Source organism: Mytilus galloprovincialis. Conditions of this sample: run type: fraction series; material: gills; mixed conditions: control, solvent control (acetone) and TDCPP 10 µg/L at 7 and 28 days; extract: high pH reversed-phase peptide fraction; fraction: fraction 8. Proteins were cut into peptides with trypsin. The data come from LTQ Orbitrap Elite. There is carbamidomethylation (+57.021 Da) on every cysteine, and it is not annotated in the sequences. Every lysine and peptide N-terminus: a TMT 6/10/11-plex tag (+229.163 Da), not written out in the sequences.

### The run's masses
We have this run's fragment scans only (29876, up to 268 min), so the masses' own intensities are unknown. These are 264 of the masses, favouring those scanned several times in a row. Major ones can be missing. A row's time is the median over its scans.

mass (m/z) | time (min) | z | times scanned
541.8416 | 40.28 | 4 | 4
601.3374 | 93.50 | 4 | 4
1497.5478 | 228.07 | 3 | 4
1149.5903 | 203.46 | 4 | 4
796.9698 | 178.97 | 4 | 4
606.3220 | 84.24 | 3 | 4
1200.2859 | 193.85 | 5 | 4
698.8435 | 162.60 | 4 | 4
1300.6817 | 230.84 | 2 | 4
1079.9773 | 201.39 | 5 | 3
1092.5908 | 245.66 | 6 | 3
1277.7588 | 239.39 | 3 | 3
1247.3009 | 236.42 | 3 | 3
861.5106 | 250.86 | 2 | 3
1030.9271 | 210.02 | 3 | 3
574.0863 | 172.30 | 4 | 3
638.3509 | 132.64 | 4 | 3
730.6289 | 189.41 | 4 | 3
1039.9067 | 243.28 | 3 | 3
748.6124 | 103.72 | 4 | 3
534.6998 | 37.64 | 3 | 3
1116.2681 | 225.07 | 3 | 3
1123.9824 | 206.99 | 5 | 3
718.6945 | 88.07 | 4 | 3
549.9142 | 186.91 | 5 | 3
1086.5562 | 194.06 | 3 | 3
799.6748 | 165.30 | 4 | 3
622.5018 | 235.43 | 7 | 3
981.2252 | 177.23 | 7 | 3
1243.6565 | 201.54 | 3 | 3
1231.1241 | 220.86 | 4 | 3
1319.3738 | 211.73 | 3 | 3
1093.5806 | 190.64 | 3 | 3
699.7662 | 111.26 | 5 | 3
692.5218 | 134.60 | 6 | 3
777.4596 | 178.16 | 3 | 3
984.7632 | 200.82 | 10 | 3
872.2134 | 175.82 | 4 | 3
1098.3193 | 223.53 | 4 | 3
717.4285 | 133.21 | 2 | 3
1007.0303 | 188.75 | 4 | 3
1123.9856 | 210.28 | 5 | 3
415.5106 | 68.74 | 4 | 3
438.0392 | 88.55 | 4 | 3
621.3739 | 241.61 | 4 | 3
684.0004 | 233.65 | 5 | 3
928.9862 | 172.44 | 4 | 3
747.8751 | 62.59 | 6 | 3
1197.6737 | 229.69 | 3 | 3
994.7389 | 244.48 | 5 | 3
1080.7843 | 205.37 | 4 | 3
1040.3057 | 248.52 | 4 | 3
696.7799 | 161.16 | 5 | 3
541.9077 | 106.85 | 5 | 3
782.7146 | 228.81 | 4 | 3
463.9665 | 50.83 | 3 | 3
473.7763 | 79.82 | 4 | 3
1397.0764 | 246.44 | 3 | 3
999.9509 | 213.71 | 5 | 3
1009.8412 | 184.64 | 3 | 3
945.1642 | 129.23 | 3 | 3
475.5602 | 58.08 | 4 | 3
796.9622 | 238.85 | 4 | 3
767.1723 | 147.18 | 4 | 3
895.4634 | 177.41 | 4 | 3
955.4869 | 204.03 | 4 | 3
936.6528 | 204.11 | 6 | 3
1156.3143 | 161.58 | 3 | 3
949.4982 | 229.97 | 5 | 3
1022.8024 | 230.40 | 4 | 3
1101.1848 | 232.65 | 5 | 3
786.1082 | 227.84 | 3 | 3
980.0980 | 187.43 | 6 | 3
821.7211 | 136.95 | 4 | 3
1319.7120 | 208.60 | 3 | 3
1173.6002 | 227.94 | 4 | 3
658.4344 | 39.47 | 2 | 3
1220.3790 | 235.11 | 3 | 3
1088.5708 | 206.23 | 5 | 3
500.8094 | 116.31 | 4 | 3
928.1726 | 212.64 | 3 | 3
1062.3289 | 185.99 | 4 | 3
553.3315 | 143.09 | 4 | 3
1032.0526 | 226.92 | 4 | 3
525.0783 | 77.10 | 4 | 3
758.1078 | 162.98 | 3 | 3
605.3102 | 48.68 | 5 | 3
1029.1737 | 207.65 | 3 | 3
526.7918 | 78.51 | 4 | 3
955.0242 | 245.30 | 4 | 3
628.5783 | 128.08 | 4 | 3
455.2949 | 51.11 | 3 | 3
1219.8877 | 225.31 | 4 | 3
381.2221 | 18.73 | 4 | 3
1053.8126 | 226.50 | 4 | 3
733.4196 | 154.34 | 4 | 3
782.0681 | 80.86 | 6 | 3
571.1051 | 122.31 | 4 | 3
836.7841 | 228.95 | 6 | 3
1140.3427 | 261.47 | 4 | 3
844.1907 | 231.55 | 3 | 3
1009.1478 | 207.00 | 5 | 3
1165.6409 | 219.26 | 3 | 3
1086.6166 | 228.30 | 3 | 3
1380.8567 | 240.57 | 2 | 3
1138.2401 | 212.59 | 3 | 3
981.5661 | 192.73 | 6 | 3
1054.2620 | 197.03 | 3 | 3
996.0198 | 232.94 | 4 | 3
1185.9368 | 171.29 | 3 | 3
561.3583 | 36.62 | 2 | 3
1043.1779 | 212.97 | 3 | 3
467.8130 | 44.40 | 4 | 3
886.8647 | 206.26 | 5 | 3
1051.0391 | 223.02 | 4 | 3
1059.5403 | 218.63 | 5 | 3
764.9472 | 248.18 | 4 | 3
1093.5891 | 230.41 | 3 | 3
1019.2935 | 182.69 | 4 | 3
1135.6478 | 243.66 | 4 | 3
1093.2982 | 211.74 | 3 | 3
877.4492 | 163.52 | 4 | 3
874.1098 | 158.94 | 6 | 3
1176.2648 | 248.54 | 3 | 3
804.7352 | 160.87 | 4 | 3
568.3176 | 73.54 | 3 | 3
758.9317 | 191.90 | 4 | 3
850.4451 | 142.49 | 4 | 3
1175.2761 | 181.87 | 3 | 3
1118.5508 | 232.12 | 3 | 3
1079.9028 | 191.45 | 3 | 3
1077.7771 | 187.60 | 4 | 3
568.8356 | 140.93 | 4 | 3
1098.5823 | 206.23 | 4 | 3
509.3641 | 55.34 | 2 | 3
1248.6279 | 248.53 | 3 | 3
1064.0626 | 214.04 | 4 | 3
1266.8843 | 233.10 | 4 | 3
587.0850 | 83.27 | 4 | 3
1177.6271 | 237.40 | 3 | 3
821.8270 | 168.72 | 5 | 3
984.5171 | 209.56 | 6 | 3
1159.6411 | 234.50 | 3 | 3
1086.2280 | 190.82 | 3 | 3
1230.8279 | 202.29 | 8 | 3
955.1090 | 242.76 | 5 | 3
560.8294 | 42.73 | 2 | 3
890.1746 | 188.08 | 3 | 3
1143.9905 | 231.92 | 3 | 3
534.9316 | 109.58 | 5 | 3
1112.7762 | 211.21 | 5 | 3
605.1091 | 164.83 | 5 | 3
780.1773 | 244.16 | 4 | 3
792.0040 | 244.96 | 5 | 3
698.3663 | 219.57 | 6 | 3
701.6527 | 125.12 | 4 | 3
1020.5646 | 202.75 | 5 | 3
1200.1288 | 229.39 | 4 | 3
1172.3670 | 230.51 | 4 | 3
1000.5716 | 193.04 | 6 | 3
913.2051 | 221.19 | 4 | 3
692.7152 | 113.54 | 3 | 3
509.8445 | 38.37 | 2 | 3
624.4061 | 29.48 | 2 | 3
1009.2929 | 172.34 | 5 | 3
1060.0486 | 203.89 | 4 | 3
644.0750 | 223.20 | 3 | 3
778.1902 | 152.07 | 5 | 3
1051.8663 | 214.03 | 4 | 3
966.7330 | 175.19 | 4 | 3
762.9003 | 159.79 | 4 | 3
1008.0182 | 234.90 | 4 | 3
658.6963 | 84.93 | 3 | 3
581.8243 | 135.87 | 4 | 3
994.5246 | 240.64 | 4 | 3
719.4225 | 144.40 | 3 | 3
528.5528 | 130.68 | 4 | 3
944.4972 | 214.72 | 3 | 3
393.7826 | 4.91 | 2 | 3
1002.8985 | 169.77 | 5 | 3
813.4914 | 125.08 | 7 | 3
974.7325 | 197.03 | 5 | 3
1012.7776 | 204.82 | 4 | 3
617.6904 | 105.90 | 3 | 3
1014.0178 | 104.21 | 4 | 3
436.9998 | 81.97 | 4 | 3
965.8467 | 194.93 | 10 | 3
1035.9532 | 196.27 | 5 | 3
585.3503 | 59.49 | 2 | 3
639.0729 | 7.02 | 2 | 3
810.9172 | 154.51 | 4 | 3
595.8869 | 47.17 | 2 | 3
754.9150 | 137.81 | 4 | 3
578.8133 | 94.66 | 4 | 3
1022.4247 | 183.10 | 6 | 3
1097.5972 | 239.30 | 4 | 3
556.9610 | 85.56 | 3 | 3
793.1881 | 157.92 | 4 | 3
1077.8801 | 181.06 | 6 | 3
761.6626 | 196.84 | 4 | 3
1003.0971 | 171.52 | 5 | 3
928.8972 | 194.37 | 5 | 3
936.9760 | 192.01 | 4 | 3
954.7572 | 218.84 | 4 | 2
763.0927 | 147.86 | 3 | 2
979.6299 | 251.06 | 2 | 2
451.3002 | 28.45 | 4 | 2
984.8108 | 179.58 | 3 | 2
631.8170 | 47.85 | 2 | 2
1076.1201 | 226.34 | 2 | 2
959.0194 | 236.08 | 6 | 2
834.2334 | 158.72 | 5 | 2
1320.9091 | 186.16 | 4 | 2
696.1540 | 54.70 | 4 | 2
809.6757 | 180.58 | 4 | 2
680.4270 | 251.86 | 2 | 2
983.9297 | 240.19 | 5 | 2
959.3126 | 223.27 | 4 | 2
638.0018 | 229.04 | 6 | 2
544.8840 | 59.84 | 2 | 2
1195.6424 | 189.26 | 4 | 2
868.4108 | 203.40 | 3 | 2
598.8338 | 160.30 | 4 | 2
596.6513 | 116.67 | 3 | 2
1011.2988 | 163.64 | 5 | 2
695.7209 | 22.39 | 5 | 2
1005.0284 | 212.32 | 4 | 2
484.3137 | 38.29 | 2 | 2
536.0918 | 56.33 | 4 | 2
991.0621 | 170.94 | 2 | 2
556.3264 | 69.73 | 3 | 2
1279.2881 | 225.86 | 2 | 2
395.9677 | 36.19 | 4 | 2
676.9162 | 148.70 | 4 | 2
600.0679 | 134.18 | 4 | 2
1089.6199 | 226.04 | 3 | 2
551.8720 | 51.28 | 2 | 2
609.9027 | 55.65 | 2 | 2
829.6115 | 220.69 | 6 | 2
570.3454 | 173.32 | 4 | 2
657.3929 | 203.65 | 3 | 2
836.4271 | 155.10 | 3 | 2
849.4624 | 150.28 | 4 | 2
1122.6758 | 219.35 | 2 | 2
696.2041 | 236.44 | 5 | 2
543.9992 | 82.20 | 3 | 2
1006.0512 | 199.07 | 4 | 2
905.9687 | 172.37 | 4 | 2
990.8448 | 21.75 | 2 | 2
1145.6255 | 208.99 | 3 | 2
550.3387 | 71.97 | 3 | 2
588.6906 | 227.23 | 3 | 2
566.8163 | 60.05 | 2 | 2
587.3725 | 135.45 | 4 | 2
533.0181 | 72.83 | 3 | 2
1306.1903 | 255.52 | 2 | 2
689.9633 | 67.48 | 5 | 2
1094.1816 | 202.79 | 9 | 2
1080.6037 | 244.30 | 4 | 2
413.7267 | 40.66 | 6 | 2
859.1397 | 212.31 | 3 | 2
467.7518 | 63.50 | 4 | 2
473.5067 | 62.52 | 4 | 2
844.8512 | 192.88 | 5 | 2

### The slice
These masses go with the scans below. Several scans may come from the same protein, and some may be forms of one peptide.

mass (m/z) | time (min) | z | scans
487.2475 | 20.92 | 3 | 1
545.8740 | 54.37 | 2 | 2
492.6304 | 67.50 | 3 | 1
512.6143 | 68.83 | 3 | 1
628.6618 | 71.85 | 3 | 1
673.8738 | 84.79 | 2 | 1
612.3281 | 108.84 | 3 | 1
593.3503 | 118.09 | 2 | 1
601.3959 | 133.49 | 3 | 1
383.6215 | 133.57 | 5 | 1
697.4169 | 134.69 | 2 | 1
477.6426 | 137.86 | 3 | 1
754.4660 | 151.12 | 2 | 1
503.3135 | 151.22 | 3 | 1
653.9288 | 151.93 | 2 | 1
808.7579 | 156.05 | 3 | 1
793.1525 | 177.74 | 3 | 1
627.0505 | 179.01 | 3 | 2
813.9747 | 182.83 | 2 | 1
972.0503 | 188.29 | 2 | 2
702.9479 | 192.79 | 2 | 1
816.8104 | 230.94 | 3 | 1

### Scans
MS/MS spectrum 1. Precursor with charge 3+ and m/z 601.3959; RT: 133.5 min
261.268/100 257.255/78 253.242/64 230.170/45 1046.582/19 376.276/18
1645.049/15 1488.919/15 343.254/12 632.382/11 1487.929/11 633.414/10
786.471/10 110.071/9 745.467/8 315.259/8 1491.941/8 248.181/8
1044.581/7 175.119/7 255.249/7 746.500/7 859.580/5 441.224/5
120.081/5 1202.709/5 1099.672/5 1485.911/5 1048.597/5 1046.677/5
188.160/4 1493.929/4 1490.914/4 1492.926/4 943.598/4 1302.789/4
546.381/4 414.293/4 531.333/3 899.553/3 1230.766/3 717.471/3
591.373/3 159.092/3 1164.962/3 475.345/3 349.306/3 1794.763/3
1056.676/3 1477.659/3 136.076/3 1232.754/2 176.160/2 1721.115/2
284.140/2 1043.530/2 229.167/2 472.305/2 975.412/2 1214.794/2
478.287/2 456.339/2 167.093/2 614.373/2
Marked peaks: [(230.170, "cleaved tag"), (315.259, "a1"), (343.254, "b1"), (376.276, "y1"), (414.293, "b2"), (472.305, "b5++"), (475.345, "y2"), (546.381, "y3"), (633.414, "y4"), (746.500, "y5"), (859.580, "y6"), (943.598, "b5"), (1056.676, "b6")]
Best candidate: LAGKDILSAVK (good)
Source protein: Annexin (MGAL_10B036315, A0A8B6HKX6)

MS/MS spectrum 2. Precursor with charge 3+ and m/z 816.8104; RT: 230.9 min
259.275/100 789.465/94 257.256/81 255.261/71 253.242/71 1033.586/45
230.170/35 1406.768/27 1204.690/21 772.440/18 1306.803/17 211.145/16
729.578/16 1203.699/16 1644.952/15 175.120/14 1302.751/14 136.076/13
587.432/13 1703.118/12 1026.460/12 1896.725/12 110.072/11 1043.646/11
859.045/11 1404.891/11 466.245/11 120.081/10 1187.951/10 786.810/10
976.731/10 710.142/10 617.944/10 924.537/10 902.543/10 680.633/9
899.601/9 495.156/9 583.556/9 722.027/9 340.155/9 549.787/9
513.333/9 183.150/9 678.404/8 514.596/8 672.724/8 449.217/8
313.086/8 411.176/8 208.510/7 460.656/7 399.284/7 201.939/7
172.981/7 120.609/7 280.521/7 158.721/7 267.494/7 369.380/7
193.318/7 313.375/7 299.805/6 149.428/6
Marked peaks: [(136.076, "imm(Y)"), (175.120, "y1"), (230.170, "cleaved tag"), (449.217, "y3-NH3"), (466.245, "y3"), (513.333, "b5-H2O++"), (587.432, "b1"), (772.440, "y6-NH3"), (789.465, "y6"), (902.543, "y7"), (1033.586, "y8"), (1043.646, "b5"), (1203.699, "y10"), (1302.751, "b8")]
Best candidate: KILDDAMGIMLPLIYQR (firm)
Source protein: Importin-7 (MGAL_10B021751, A0A8B6CT69)

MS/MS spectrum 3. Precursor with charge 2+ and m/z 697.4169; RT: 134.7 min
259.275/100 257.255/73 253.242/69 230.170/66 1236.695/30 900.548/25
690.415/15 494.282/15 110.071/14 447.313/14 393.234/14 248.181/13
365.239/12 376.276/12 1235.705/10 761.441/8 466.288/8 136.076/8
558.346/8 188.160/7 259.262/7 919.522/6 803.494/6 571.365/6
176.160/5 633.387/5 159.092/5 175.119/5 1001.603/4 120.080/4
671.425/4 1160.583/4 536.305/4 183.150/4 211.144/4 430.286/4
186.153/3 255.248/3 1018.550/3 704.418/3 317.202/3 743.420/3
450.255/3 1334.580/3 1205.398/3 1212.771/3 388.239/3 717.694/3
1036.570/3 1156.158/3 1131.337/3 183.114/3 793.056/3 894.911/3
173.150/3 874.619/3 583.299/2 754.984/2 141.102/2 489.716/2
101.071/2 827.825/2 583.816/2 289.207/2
Marked peaks: [(136.076, "imm(Y)"), (159.092, "imm(W)"), (230.170, "cleaved tag"), (365.239, "a1"), (376.276, "y1"), (393.234, "b1"), (430.286, "y2-NH3"), (447.313, "y2"), (466.288, "a2"), (494.282, "b2"), (633.387, "y3"), (690.415, "y4"), (704.418, "b4"), (743.420, "b5-H2O"), (761.441, "b5"), (803.494, "y5"), (900.548, "y6"), (1001.603, "y7"), (1018.550, "b7")]
Best candidate: YTPLGWAK (firm)
Source protein: Dynein heavy chain 1, cytosolic (MGAL_10B028898, A0A8B6BRE7)

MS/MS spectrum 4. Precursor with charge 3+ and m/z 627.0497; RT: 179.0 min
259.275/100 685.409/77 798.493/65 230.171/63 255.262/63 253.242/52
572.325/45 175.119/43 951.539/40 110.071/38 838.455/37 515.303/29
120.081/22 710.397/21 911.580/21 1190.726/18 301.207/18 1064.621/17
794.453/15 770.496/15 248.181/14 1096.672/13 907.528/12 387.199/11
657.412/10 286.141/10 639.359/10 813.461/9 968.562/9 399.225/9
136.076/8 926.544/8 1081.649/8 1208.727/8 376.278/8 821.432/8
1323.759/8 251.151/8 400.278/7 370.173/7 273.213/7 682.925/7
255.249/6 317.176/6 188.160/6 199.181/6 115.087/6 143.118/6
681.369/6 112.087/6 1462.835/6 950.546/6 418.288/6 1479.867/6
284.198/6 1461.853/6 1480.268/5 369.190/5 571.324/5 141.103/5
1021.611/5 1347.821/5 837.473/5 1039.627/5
Marked peaks: [(112.087, "imm(R-NH3)"), (175.119, "y1"), (230.171, "cleaved tag"), (273.213, "a1"), (284.198, "GLL internal"), (286.141, "N[Deamidated]GL internal"), (301.207, "b1"), (369.190, "y3-H2O"), (370.173, "y3-NH3"), (387.199, "y3"), (399.225, "N[Deamidated]GLL internal"), (400.278, "b2"), (515.303, "b3"), (572.325, "b4"), (639.359, "y5-NH3"), (657.412, "a5"), (682.925, "y12++"), (685.409, "b5"), (710.397, "y6-NH3"), (770.496, "a6"), (798.493, "b6"), (837.473, "y7-H2O"), (838.455, "y7-NH3"), (911.580, "b7"), (950.546, "y8-H2O"), (951.539, "y8-NH3"), (968.562, "y8"), (1064.621, "y9-NH3"), (1081.649, "y9"), (1347.821, "y12-NH3"), (1461.853, "y13-H2O"), (1462.835, "y13-NH3"), (1479.867, "y13")]
Best candidate: AVN[Deamidated]GLLIIQALRPDR (firm)
Source protein: Dynein heavy chain 1, cytosolic (MGAL_10B028898, A0A8B6BRE7)

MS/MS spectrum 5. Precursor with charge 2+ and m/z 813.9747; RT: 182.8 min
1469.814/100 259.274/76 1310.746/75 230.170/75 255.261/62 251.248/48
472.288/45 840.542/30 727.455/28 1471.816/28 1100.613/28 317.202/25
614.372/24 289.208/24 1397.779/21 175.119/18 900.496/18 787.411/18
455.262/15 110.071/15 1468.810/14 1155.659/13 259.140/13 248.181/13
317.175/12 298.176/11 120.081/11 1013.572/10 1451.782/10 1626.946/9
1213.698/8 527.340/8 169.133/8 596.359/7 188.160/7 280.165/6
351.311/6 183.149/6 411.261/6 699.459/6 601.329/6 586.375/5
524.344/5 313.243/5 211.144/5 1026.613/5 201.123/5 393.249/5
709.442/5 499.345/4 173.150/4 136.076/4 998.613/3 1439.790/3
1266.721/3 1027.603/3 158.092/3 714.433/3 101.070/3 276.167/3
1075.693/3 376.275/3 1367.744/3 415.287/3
Marked peaks: [(158.092, "y1-NH3"), (175.119, "y1"), (183.149, "PL-CO internal"), (201.123, "LS internal"), (211.144, "PL internal"), (230.170, "cleaved tag"), (259.140, "y2-NH3"), (276.167, "y2"), (280.165, "PLS-H2O internal"), (289.208, "a1"), (298.176, "PLS internal"), (317.202, "b1"), (411.261, "PLSI internal"), (455.262, "y4-NH3"), (472.288, "y4"), (499.345, "a3"), (524.344, "PLSII internal"), (527.340, "b3"), (586.375, "a4"), (596.359, "b4-H2O"), (601.329, "y5"), (614.372, "b4"), (699.459, "a5"), (709.442, "b5-H2O"), (727.455, "b5"), (787.411, "y6"), (840.542, "b6"), (900.496, "y7"), (1013.572, "y8"), (1026.613, "b7"), (1100.613, "y9"), (1155.659, "b8"), (1213.698, "y10"), (1310.746, "y11"), (1626.946, "precursor")]
Best candidate: SPLSIIWEPVTR (firm)
Source protein: Glutathione peroxidase (F1DRM2)

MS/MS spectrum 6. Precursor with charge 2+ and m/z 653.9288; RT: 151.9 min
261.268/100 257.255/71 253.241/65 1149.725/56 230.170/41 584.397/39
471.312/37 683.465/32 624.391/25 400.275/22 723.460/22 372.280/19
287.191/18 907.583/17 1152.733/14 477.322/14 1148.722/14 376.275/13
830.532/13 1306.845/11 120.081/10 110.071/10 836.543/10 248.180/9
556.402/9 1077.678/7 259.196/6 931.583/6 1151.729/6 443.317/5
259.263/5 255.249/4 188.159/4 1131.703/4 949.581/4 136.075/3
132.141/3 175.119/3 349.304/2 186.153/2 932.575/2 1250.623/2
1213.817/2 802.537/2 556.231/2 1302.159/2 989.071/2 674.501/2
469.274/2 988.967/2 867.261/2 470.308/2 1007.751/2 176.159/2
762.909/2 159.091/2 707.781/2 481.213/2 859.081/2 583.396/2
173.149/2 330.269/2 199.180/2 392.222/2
Marked peaks: [(120.081, "imm(F)"), (230.170, "cleaved tag"), (259.196, "a1"), (287.191, "b1"), (372.280, "a2"), (376.275, "y1"), (400.275, "b2"), (443.317, "a3"), (471.312, "b3"), (477.322, "y2"), (556.402, "a4"), (584.397, "b4"), (624.391, "y3"), (683.465, "b5"), (723.460, "y4"), (802.537, "a6"), (830.532, "b6"), (836.543, "y5"), (907.583, "y6"), (931.583, "b7"), (1306.845, "precursor")]
Best candidate: GIALVFTK (firm)
Source protein: Dynein heavy chain tail domain-containing protein (MGAL_10B018275, A0A8B6FLH4)

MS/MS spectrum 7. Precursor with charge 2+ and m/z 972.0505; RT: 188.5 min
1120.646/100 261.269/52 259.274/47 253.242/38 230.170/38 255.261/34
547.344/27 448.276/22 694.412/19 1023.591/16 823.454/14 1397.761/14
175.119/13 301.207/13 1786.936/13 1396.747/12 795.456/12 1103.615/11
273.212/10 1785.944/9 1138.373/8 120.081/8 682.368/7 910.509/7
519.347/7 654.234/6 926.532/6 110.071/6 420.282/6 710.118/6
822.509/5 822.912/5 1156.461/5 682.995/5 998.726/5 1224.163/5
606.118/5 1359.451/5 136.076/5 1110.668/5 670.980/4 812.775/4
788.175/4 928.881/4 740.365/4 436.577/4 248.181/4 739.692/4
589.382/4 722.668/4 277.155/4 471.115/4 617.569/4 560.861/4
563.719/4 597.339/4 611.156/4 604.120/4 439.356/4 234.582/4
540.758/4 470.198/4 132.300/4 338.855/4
Marked peaks: [(120.081, "imm(F)"), (175.119, "y1"), (230.170, "cleaved tag"), (273.212, "a1"), (301.207, "b1"), (420.282, "a2"), (448.276, "b2"), (519.347, "a3"), (547.344, "b3"), (694.412, "b4"), (795.456, "a5"), (823.454, "b5"), (926.532, "y9"), (1023.591, "y10"), (1103.615, "y11-NH3"), (1120.646, "y11"), (1396.747, "y13"), (1397.761, "y13 13C")]
Best candidate: AFVFEPPPGVSANLLR (firm)
Source protein: Dynein heavy chain 1, cytosolic (MGAL_10B028898, A0A8B6BRE7)

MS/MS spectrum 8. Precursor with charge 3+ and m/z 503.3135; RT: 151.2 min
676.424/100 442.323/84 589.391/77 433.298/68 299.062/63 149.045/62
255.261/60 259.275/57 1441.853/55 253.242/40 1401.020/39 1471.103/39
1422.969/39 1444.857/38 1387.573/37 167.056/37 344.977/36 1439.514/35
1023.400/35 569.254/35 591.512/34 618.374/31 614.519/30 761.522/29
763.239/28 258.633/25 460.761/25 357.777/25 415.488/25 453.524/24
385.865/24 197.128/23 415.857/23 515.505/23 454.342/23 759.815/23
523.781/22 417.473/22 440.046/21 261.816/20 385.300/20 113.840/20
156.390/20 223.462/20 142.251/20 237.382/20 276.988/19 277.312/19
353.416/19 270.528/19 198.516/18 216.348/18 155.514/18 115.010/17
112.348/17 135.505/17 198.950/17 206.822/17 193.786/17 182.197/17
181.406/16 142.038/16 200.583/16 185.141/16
Marked peaks: [(433.298, "y2"), (442.323, "b2"), (589.391, "b3"), (618.374, "y4"), (676.424, "b4")]
Best candidate: LVFSLTGQGK (good)
Source protein: Protocadherin Fat 4 (MGAL_10B068602, A0A8B6FW24)

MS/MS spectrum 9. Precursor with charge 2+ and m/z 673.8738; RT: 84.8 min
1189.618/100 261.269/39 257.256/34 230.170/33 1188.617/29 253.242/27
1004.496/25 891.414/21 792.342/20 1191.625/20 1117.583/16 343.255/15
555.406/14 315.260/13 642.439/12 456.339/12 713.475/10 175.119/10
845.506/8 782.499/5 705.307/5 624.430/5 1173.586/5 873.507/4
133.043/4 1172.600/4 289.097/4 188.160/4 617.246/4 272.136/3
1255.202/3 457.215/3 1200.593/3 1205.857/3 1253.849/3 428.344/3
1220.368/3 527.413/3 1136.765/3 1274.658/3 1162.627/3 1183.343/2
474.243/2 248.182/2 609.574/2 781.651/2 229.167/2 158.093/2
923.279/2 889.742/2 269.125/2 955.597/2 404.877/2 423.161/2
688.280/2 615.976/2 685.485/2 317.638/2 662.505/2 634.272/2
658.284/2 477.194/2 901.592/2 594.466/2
Marked peaks: [(133.043, "imm(C(cam))"), (158.093, "y1-NH3"), (175.119, "y1"), (230.170, "cleaved tag"), (272.136, "y2-NH3"), (315.260, "a1"), (317.638, "y5++"), (343.255, "b1"), (428.344, "a2"), (456.339, "b2"), (457.215, "y4-NH3"), (474.243, "y4"), (527.413, "a3"), (555.406, "b3"), (617.246, "y5-NH3"), (624.430, "b4-H2O"), (634.272, "y5"), (642.439, "b4"), (685.485, "a5"), (688.280, "y6-NH3"), (705.307, "y6"), (713.475, "b5"), (792.342, "y7"), (873.507, "b6"), (891.414, "y8"), (1004.496, "y9")]
Best candidate: LLVSACQGNR (firm)
Source protein: Annexin (MGAL_10B036315, A0A8B6HKX6)

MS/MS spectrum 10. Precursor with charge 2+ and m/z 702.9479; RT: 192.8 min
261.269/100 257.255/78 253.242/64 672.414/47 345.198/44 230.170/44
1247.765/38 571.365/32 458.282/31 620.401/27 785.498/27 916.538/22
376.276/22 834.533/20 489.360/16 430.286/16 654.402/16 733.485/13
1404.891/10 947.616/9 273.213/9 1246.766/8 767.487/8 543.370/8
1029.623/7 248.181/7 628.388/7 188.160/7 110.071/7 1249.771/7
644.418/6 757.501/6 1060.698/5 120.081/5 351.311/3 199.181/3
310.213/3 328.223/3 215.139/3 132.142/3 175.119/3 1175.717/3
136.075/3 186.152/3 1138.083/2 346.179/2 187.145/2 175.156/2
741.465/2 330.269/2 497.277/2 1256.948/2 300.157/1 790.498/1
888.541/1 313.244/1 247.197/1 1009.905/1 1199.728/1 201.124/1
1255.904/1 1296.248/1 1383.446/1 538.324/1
Marked peaks: [(187.145, "LT-CO internal"), (215.139, "LT internal"), (230.170, "cleaved tag"), (310.213, "LLT-H2O internal"), (328.223, "LLT internal"), (345.198, "b1"), (346.179, "TIM internal"), (376.276, "y1"), (430.286, "a2"), (458.282, "b2"), (489.360, "y2"), (543.370, "a3"), (571.365, "b3"), (620.401, "y3"), (644.418, "a4"), (654.402, "b4-H2O"), (672.414, "b4"), (733.485, "y4"), (757.501, "a5"), (767.487, "b5-H2O"), (785.498, "b5"), (834.533, "y5"), (888.541, "a6"), (916.538, "b6"), (947.616, "y6"), (1029.623, "b7"), (1060.698, "y7"), (1404.891, "precursor")]
Best candidate: DLLTIMLK (firm)
Source protein: Calpain, invertebrate (MGAL_10B085742, A0A8B6BV54)

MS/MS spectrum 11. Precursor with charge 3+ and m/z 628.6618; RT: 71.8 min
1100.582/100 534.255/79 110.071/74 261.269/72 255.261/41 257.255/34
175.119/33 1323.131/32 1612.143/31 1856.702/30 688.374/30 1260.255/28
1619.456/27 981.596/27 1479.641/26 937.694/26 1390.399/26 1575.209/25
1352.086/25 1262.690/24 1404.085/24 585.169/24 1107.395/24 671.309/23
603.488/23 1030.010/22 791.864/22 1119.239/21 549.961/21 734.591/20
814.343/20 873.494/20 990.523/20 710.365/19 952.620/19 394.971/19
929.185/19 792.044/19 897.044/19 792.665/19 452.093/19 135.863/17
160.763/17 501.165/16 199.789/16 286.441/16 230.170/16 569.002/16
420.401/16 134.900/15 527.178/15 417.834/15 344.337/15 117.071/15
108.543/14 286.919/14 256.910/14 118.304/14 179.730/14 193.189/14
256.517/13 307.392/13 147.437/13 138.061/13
Marked peaks: [(110.071, "imm(H)"), (175.119, "y1"), (230.170, "cleaved tag"), (534.255, "b3"), (671.309, "b4"), (688.374, "y7"), (1100.582, "y12")]
Best candidate: GSCHIGGNLATNAGGLR (good)
Source protein: D-2-hydroxyglutarate dehydrogenase, mitochondrial (MGAL_10B075074, A0A8B6DE59)

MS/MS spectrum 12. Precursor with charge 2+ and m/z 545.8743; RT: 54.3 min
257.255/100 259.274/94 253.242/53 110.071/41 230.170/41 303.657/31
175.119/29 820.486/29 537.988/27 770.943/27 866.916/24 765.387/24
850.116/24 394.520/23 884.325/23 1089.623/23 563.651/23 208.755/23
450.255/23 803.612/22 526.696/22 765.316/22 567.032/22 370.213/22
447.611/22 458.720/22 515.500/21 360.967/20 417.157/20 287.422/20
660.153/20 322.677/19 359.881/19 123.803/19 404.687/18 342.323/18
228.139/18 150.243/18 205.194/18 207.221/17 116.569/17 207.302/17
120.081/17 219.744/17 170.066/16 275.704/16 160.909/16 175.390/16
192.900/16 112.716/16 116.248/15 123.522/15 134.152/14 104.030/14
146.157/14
Marked peaks: no assignments
Best candidate: not identified

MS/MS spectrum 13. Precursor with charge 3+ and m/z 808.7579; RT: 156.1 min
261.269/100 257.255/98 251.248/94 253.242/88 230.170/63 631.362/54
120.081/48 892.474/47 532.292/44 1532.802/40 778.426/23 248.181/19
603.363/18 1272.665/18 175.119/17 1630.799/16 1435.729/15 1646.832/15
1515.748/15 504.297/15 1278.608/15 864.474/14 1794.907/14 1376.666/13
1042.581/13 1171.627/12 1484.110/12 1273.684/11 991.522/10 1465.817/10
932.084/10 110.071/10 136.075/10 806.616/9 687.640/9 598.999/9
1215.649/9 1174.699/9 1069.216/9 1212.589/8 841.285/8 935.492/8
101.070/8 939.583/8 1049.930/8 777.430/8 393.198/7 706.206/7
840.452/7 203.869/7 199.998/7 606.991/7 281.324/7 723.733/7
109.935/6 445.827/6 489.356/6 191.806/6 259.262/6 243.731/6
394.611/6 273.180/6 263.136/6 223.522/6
Marked peaks: [(101.070, "imm(Q)"), (120.081, "imm(F)"), (136.075, "imm(Y)"), (175.119, "y1"), (230.170, "cleaved tag"), (504.297, "a3"), (532.292, "b3"), (603.363, "a4"), (631.362, "b4"), (778.426, "b5"), (864.474, "a6"), (892.474, "b6"), (935.492, "b12-NH3++"), (1042.581, "y6"), (1171.627, "y7"), (1272.665, "y8"), (1435.729, "y9"), (1515.748, "y10-NH3"), (1532.802, "y10"), (1646.832, "y11")]
Best candidate: SSQVFNPYTEFKEFSR (firm)
Source protein: EF-hand domain-containing protein (MGAL_10B077329, A0A8B6CPK8)

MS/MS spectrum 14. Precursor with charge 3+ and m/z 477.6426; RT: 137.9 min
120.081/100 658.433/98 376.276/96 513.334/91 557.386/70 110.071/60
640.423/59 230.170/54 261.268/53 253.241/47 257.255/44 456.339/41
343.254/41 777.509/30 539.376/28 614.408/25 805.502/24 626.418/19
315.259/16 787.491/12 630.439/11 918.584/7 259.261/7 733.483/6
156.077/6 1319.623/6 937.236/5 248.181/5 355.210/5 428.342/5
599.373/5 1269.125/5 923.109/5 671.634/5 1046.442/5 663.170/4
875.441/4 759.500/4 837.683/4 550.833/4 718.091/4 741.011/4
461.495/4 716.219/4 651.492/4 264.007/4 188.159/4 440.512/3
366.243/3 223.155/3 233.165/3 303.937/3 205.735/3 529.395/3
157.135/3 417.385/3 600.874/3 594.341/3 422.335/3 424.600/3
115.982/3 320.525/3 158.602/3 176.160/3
Marked peaks: [(110.071, "imm(H)"), (120.081, "imm(F)"), (230.170, "cleaved tag"), (315.259, "a1"), (343.254, "b1"), (376.276, "y1"), (428.342, "a2"), (456.339, "b2"), (513.334, "y2"), (529.395, "a3"), (539.376, "b3-H2O"), (557.386, "b3"), (626.418, "y3"), (630.439, "a4"), (640.423, "b4-H2O"), (658.433, "b4"), (777.509, "a5"), (787.491, "b5-H2O"), (805.502, "b5"), (918.584, "b6")]
Best candidate: LLTTFIHK (firm)
Source protein: Dynein heavy chain 1, cytosolic (MGAL_10B028898, A0A8B6BRE7)

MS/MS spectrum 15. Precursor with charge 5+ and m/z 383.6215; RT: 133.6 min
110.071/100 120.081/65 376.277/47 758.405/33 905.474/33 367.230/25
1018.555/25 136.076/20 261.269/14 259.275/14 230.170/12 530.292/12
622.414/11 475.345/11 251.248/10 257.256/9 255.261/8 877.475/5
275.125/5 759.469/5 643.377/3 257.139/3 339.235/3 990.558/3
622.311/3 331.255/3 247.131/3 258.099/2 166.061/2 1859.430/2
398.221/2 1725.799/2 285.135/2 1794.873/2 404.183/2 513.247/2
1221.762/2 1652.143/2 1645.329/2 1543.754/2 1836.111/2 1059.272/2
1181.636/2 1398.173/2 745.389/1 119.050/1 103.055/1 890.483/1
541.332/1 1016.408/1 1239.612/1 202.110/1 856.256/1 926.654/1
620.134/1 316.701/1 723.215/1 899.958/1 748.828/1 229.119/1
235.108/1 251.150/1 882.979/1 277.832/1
Marked peaks: [(110.071, "imm(H)"), (120.081, "imm(F)"), (136.076, "imm(Y)"), (229.119, "LD internal"), (230.170, "cleaved tag"), (247.131, "HH-CO internal"), (251.150, "IH internal"), (257.139, "HF-CO internal"), (275.125, "HH internal"), (285.135, "HF internal"), (339.235, "a1"), (367.230, "b1"), (376.277, "y1"), (398.221, "FIH internal"), (475.345, "y2"), (513.247, "DFIH internal"), (530.292, "b2"), (622.414, "y3"), (643.377, "b3"), (758.405, "b4"), (759.469, "y4"), (877.475, "a5"), (905.474, "b5"), (990.558, "a6"), (1018.555, "b6")]
Best candidate: HYLDFIHHFVK (firm)
Source protein: Dynein heavy chain 1, cytosolic (MGAL_10B028898, A0A8B6BRE7)

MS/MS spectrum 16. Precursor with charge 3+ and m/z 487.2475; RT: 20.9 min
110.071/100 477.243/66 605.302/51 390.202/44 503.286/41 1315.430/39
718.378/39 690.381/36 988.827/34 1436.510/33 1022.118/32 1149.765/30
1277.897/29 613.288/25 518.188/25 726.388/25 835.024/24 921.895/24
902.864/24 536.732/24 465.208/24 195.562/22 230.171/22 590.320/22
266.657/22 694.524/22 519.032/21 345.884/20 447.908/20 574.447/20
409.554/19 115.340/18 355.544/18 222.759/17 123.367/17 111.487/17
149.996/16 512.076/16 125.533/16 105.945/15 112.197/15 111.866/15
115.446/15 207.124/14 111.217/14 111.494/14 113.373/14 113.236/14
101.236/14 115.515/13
Marked peaks: [(110.071, "imm(H)"), (230.171, "cleaved tag"), (390.202, "b1"), (477.243, "y5"), (503.286, "b2"), (590.320, "b3"), (605.302, "y6"), (690.381, "a4"), (718.378, "b4")]
Best candidate: CLSQHQGTSGR (firm)
Source protein: DRBM domain-containing protein (MGAL_10B036641, A0A8B6D977)

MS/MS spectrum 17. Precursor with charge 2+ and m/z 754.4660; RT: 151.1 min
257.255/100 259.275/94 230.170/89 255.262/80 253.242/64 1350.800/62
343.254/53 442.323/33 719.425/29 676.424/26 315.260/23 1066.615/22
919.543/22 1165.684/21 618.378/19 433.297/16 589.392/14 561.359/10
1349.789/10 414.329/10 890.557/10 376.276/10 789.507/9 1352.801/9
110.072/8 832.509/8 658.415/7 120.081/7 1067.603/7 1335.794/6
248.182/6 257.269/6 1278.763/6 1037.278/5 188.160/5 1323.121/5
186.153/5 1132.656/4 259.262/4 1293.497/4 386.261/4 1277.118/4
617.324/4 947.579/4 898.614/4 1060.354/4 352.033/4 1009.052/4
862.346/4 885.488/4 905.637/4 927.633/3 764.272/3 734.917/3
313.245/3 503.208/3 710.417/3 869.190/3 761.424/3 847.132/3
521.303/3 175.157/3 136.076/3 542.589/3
The same neutral mass as scan 8, in a different charge state and at about the same time. The peaks in common include scan 8's b2, b3, b4, y2 and y4.
Marked peaks: [(120.081, "imm(F)"), (230.170, "cleaved tag"), (315.260, "a1"), (343.254, "b1"), (376.276, "y1"), (414.329, "a2"), (433.297, "y2"), (442.323, "b2"), (561.359, "y3"), (589.392, "b3"), (618.378, "y4"), (658.415, "b4-H2O"), (676.424, "b4"), (719.425, "y5"), (789.507, "b5"), (832.509, "y6"), (890.557, "b6"), (919.543, "y7"), (947.579, "b7"), (1066.615, "y8"), (1132.656, "b9"), (1165.684, "y9")]
Best candidate: LVFSLTGQGK (firm)
Source protein: Protocadherin Fat 4 (MGAL_10B068602, A0A8B6FW24)

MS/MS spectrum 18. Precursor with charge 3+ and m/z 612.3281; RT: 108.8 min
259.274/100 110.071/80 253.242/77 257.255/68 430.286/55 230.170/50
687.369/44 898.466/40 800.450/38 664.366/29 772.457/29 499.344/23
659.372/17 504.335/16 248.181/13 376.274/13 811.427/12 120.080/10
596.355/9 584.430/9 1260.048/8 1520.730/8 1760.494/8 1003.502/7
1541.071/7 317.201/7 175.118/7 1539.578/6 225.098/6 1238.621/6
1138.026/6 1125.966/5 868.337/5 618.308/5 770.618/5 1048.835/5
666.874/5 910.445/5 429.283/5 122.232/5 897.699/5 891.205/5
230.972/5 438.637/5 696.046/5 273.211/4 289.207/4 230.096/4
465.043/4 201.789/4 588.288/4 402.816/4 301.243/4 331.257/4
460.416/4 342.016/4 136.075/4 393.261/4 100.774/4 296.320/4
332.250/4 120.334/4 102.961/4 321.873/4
Marked peaks: [(110.071, "imm(H)"), (120.080, "imm(F)"), (230.170, "cleaved tag"), (289.207, "a1"), (317.201, "b1"), (376.274, "y1"), (430.286, "b2"), (499.344, "a3"), (504.335, "y2"), (659.372, "a4"), (664.366, "y3"), (687.369, "b4"), (772.457, "a5"), (800.450, "b5"), (811.427, "y4"), (898.466, "y5")]
Best candidate: SLPCLHSFCQK (firm)
Source protein: TRIM56 (MGAL_10B060186, A0A8B6C408)

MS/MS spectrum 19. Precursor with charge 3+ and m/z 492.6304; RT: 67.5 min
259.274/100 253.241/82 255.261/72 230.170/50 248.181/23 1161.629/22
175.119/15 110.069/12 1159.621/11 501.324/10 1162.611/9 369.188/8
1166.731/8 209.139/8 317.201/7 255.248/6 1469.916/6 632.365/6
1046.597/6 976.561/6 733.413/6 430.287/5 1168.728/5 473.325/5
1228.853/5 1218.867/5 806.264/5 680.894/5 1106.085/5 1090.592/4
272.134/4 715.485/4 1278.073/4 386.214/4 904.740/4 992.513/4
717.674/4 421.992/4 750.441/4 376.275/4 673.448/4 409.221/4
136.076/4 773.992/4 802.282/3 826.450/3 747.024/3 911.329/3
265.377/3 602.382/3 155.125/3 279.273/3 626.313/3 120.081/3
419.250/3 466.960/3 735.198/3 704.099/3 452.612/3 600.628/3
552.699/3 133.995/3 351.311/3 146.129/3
Marked peaks: [(175.119, "y1"), (230.170, "cleaved tag"), (272.134, "y2-NH3"), (317.201, "b1"), (369.188, "y3-NH3"), (386.214, "y3"), (430.287, "b2"), (473.325, "a3"), (501.324, "b3"), (632.365, "b4"), (733.413, "b5"), (1046.597, "y7")]
Best candidate: SLAMTKPNR (good)
Source protein: Dynein heavy chain 1, cytosolic (MGAL_10B028898, A0A8B6BRE7)

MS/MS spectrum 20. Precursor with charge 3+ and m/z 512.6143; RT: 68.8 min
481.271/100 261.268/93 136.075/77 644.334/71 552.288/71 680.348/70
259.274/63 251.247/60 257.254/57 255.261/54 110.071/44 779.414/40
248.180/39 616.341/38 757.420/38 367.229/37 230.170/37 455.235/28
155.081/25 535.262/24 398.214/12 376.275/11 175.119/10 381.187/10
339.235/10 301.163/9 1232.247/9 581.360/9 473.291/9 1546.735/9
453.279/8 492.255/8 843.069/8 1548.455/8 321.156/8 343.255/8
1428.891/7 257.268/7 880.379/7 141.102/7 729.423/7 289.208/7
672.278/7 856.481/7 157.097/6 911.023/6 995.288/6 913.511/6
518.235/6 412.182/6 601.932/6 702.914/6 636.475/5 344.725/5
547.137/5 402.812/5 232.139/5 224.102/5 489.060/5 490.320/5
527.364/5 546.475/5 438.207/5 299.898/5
Marked peaks: [(110.071, "imm(H)"), (136.075, "imm(Y)"), (155.081, "PG internal"), (157.097, "VG internal"), (175.119, "y1"), (224.102, "GPS[Dehydrated] internal"), (230.170, "cleaved tag"), (232.139, "y2"), (301.163, "y3"), (321.156, "PGPS[Dehydrated] internal"), (339.235, "a1"), (367.229, "b1"), (381.187, "y4-NH3"), (398.214, "y4"), (438.207, "y5-NH3"), (453.279, "a2"), (455.235, "y5"), (481.271, "b2"), (535.262, "y6-NH3"), (552.288, "y6"), (616.341, "a3"), (644.334, "b3"), (680.348, "y8"), (729.423, "a4"), (757.420, "b4"), (779.414, "y9"), (856.481, "b5"), (913.511, "b6")]
Best candidate: HNYLVGAPGPS[Dehydrated]GR (good)
Source protein: Uncharacterized protein (MGAL_10B003274, A0A8B6EZW5)

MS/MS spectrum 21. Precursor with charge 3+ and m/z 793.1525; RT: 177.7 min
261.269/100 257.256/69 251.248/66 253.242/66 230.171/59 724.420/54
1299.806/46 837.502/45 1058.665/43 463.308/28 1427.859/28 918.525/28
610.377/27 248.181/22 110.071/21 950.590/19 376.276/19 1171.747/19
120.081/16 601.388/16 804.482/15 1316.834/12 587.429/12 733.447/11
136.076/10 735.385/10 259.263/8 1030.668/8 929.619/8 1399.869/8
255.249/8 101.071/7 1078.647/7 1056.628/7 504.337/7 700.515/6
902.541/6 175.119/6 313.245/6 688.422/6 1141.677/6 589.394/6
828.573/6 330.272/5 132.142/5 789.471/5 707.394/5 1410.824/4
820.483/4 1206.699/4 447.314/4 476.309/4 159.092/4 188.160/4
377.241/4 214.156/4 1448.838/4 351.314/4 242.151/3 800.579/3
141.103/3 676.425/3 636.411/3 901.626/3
Marked peaks: [(101.071, "imm(Q)"), (120.081, "imm(F)"), (230.171, "cleaved tag"), (376.276, "y1"), (463.308, "y2"), (587.429, "b1"), (610.377, "y3"), (700.515, "b2"), (707.394, "y4-NH3"), (724.420, "y4"), (800.579, "a3"), (820.483, "y5-NH3"), (828.573, "b3"), (837.502, "y5"), (901.626, "a4"), (929.619, "b4"), (950.590, "y6"), (1030.668, "a5"), (1058.665, "b5"), (1078.647, "y7"), (1171.747, "b6"), (1206.699, "y8"), (1299.806, "b7"), (1399.869, "a8"), (1410.824, "b8-NH3"), (1427.859, "b8"), (1448.838, "y10")]
Best candidate: KLQTELQQIINFSK (firm)
Source protein: Dynein regulatory complex protein 10 (MGAL_10B024129, A0A8B6FYM7)

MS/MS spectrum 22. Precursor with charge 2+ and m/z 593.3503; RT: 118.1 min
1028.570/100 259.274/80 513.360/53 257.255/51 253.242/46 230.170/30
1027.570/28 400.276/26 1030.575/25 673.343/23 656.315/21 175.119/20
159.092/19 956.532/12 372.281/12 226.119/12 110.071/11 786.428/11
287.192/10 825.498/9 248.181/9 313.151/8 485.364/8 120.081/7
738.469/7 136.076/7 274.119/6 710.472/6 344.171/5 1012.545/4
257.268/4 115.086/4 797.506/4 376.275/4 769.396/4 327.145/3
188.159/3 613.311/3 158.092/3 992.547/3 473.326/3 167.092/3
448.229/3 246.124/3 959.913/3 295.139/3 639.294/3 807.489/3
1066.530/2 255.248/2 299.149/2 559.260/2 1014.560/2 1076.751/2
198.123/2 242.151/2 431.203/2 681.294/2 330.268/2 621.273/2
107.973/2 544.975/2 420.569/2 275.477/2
Marked peaks: [(158.092, "y1-NH3"), (159.092, "imm(W)"), (175.119, "y1"), (230.170, "cleaved tag"), (287.192, "b1"), (295.139, "PQS-H2O internal"), (313.151, "PQS internal"), (344.171, "y2-NH3"), (372.281, "a2"), (400.276, "b2"), (431.203, "y3-NH3"), (448.229, "y3"), (485.364, "a3"), (513.360, "b3"), (559.260, "y4-NH3"), (656.315, "y5-NH3"), (673.343, "y5"), (710.472, "a5"), (738.469, "b5"), (769.396, "y6-NH3"), (786.428, "y6"), (797.506, "a6"), (807.489, "b6-H2O"), (825.498, "b6")]
Best candidate: GIIPQSWR (firm)
Source protein: Dynein heavy chain 1, cytosolic (MGAL_10B028898, A0A8B6BRE7)

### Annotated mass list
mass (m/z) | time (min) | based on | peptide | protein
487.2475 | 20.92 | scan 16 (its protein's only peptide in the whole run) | CLSQHQGTSGR | DRBM domain-containing protein (A0A8B6D977) (rests on one peptide)
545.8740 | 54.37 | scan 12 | unassigned | -
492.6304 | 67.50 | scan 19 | SLAMTKPNR | Dynein heavy chain 1, cytosolic (A0A8B6BRE7)
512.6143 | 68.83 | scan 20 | HNYLVGAPGPS[Dehydrated]GR | Uncharacterized protein (A0A8B6EZW5)
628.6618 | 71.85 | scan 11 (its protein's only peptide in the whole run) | GSCHIGGNLATNAGGLR | D-2-hydroxyglutarate dehydrogenase, mitochondrial (A0A8B6DE59) (rests on one peptide)
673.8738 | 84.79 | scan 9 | LLVSACQGNR | Annexin (A0A8B6HKX6)
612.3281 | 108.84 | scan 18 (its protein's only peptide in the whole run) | SLPCLHSFCQK | TRIM56 (A0A8B6C408) (rests on one peptide)
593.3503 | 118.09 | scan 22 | GIIPQSWR | Dynein heavy chain 1, cytosolic (A0A8B6BRE7)
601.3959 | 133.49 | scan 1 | LAGKDILSAVK | Annexin (A0A8B6HKX6)
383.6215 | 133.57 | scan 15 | HYLDFIHHFVK | Dynein heavy chain 1, cytosolic (A0A8B6BRE7)
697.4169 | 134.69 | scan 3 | YTPLGWAK | Dynein heavy chain 1, cytosolic (A0A8B6BRE7)
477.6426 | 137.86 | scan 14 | LLTTFIHK | Dynein heavy chain 1, cytosolic (A0A8B6BRE7)
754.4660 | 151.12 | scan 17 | LVFSLTGQGK | Protocadherin Fat 4 (A0A8B6FW24)
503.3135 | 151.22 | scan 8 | LVFSLTGQGK | Protocadherin Fat 4 (A0A8B6FW24)
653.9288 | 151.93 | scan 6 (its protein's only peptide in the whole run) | GIALVFTK | Dynein heavy chain tail domain-containing protein (A0A8B6FLH4) (rests on one peptide)
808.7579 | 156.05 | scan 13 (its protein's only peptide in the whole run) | SSQVFNPYTEFKEFSR | EF-hand domain-containing protein (A0A8B6CPK8) (rests on one peptide)
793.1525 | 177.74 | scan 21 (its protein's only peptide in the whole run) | KLQTELQQIINFSK | Dynein regulatory complex protein 10 (A0A8B6FYM7) (rests on one peptide)
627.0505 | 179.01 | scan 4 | AVN[Deamidated]GLLIIQALRPDR | Dynein heavy chain 1, cytosolic (A0A8B6BRE7)
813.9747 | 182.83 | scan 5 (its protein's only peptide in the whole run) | SPLSIIWEPVTR | Glutathione peroxidase (F1DRM2) (rests on one peptide)
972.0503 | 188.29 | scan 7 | AFVFEPPPGVSANLLR | Dynein heavy chain 1, cytosolic (A0A8B6BRE7)
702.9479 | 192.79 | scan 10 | DLLTIMLK | Calpain, invertebrate (A0A8B6BV54)
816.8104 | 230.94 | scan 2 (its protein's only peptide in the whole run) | KILDDAMGIMLPLIYQR | Importin-7 (A0A8B6CT69) (rests on one peptide)

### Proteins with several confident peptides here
- Scans 1 and 9: 2 peptides of Annexin (MGAL_10B036315, A0A8B6HKX6). These scans cover residues 53-62 and 131-141 of its 233 residues.
- Scans 3, 4, 7, 14, 15, 19 and 22: 7 peptides of Dynein heavy chain 1, cytosolic (MGAL_10B028898, A0A8B6BRE7). These scans cover residues 133-141, 1267-1277, 2078-2092, 2243-2258, 2295-2302, 2363-2370 and 2564-2571 of its 2755 residues.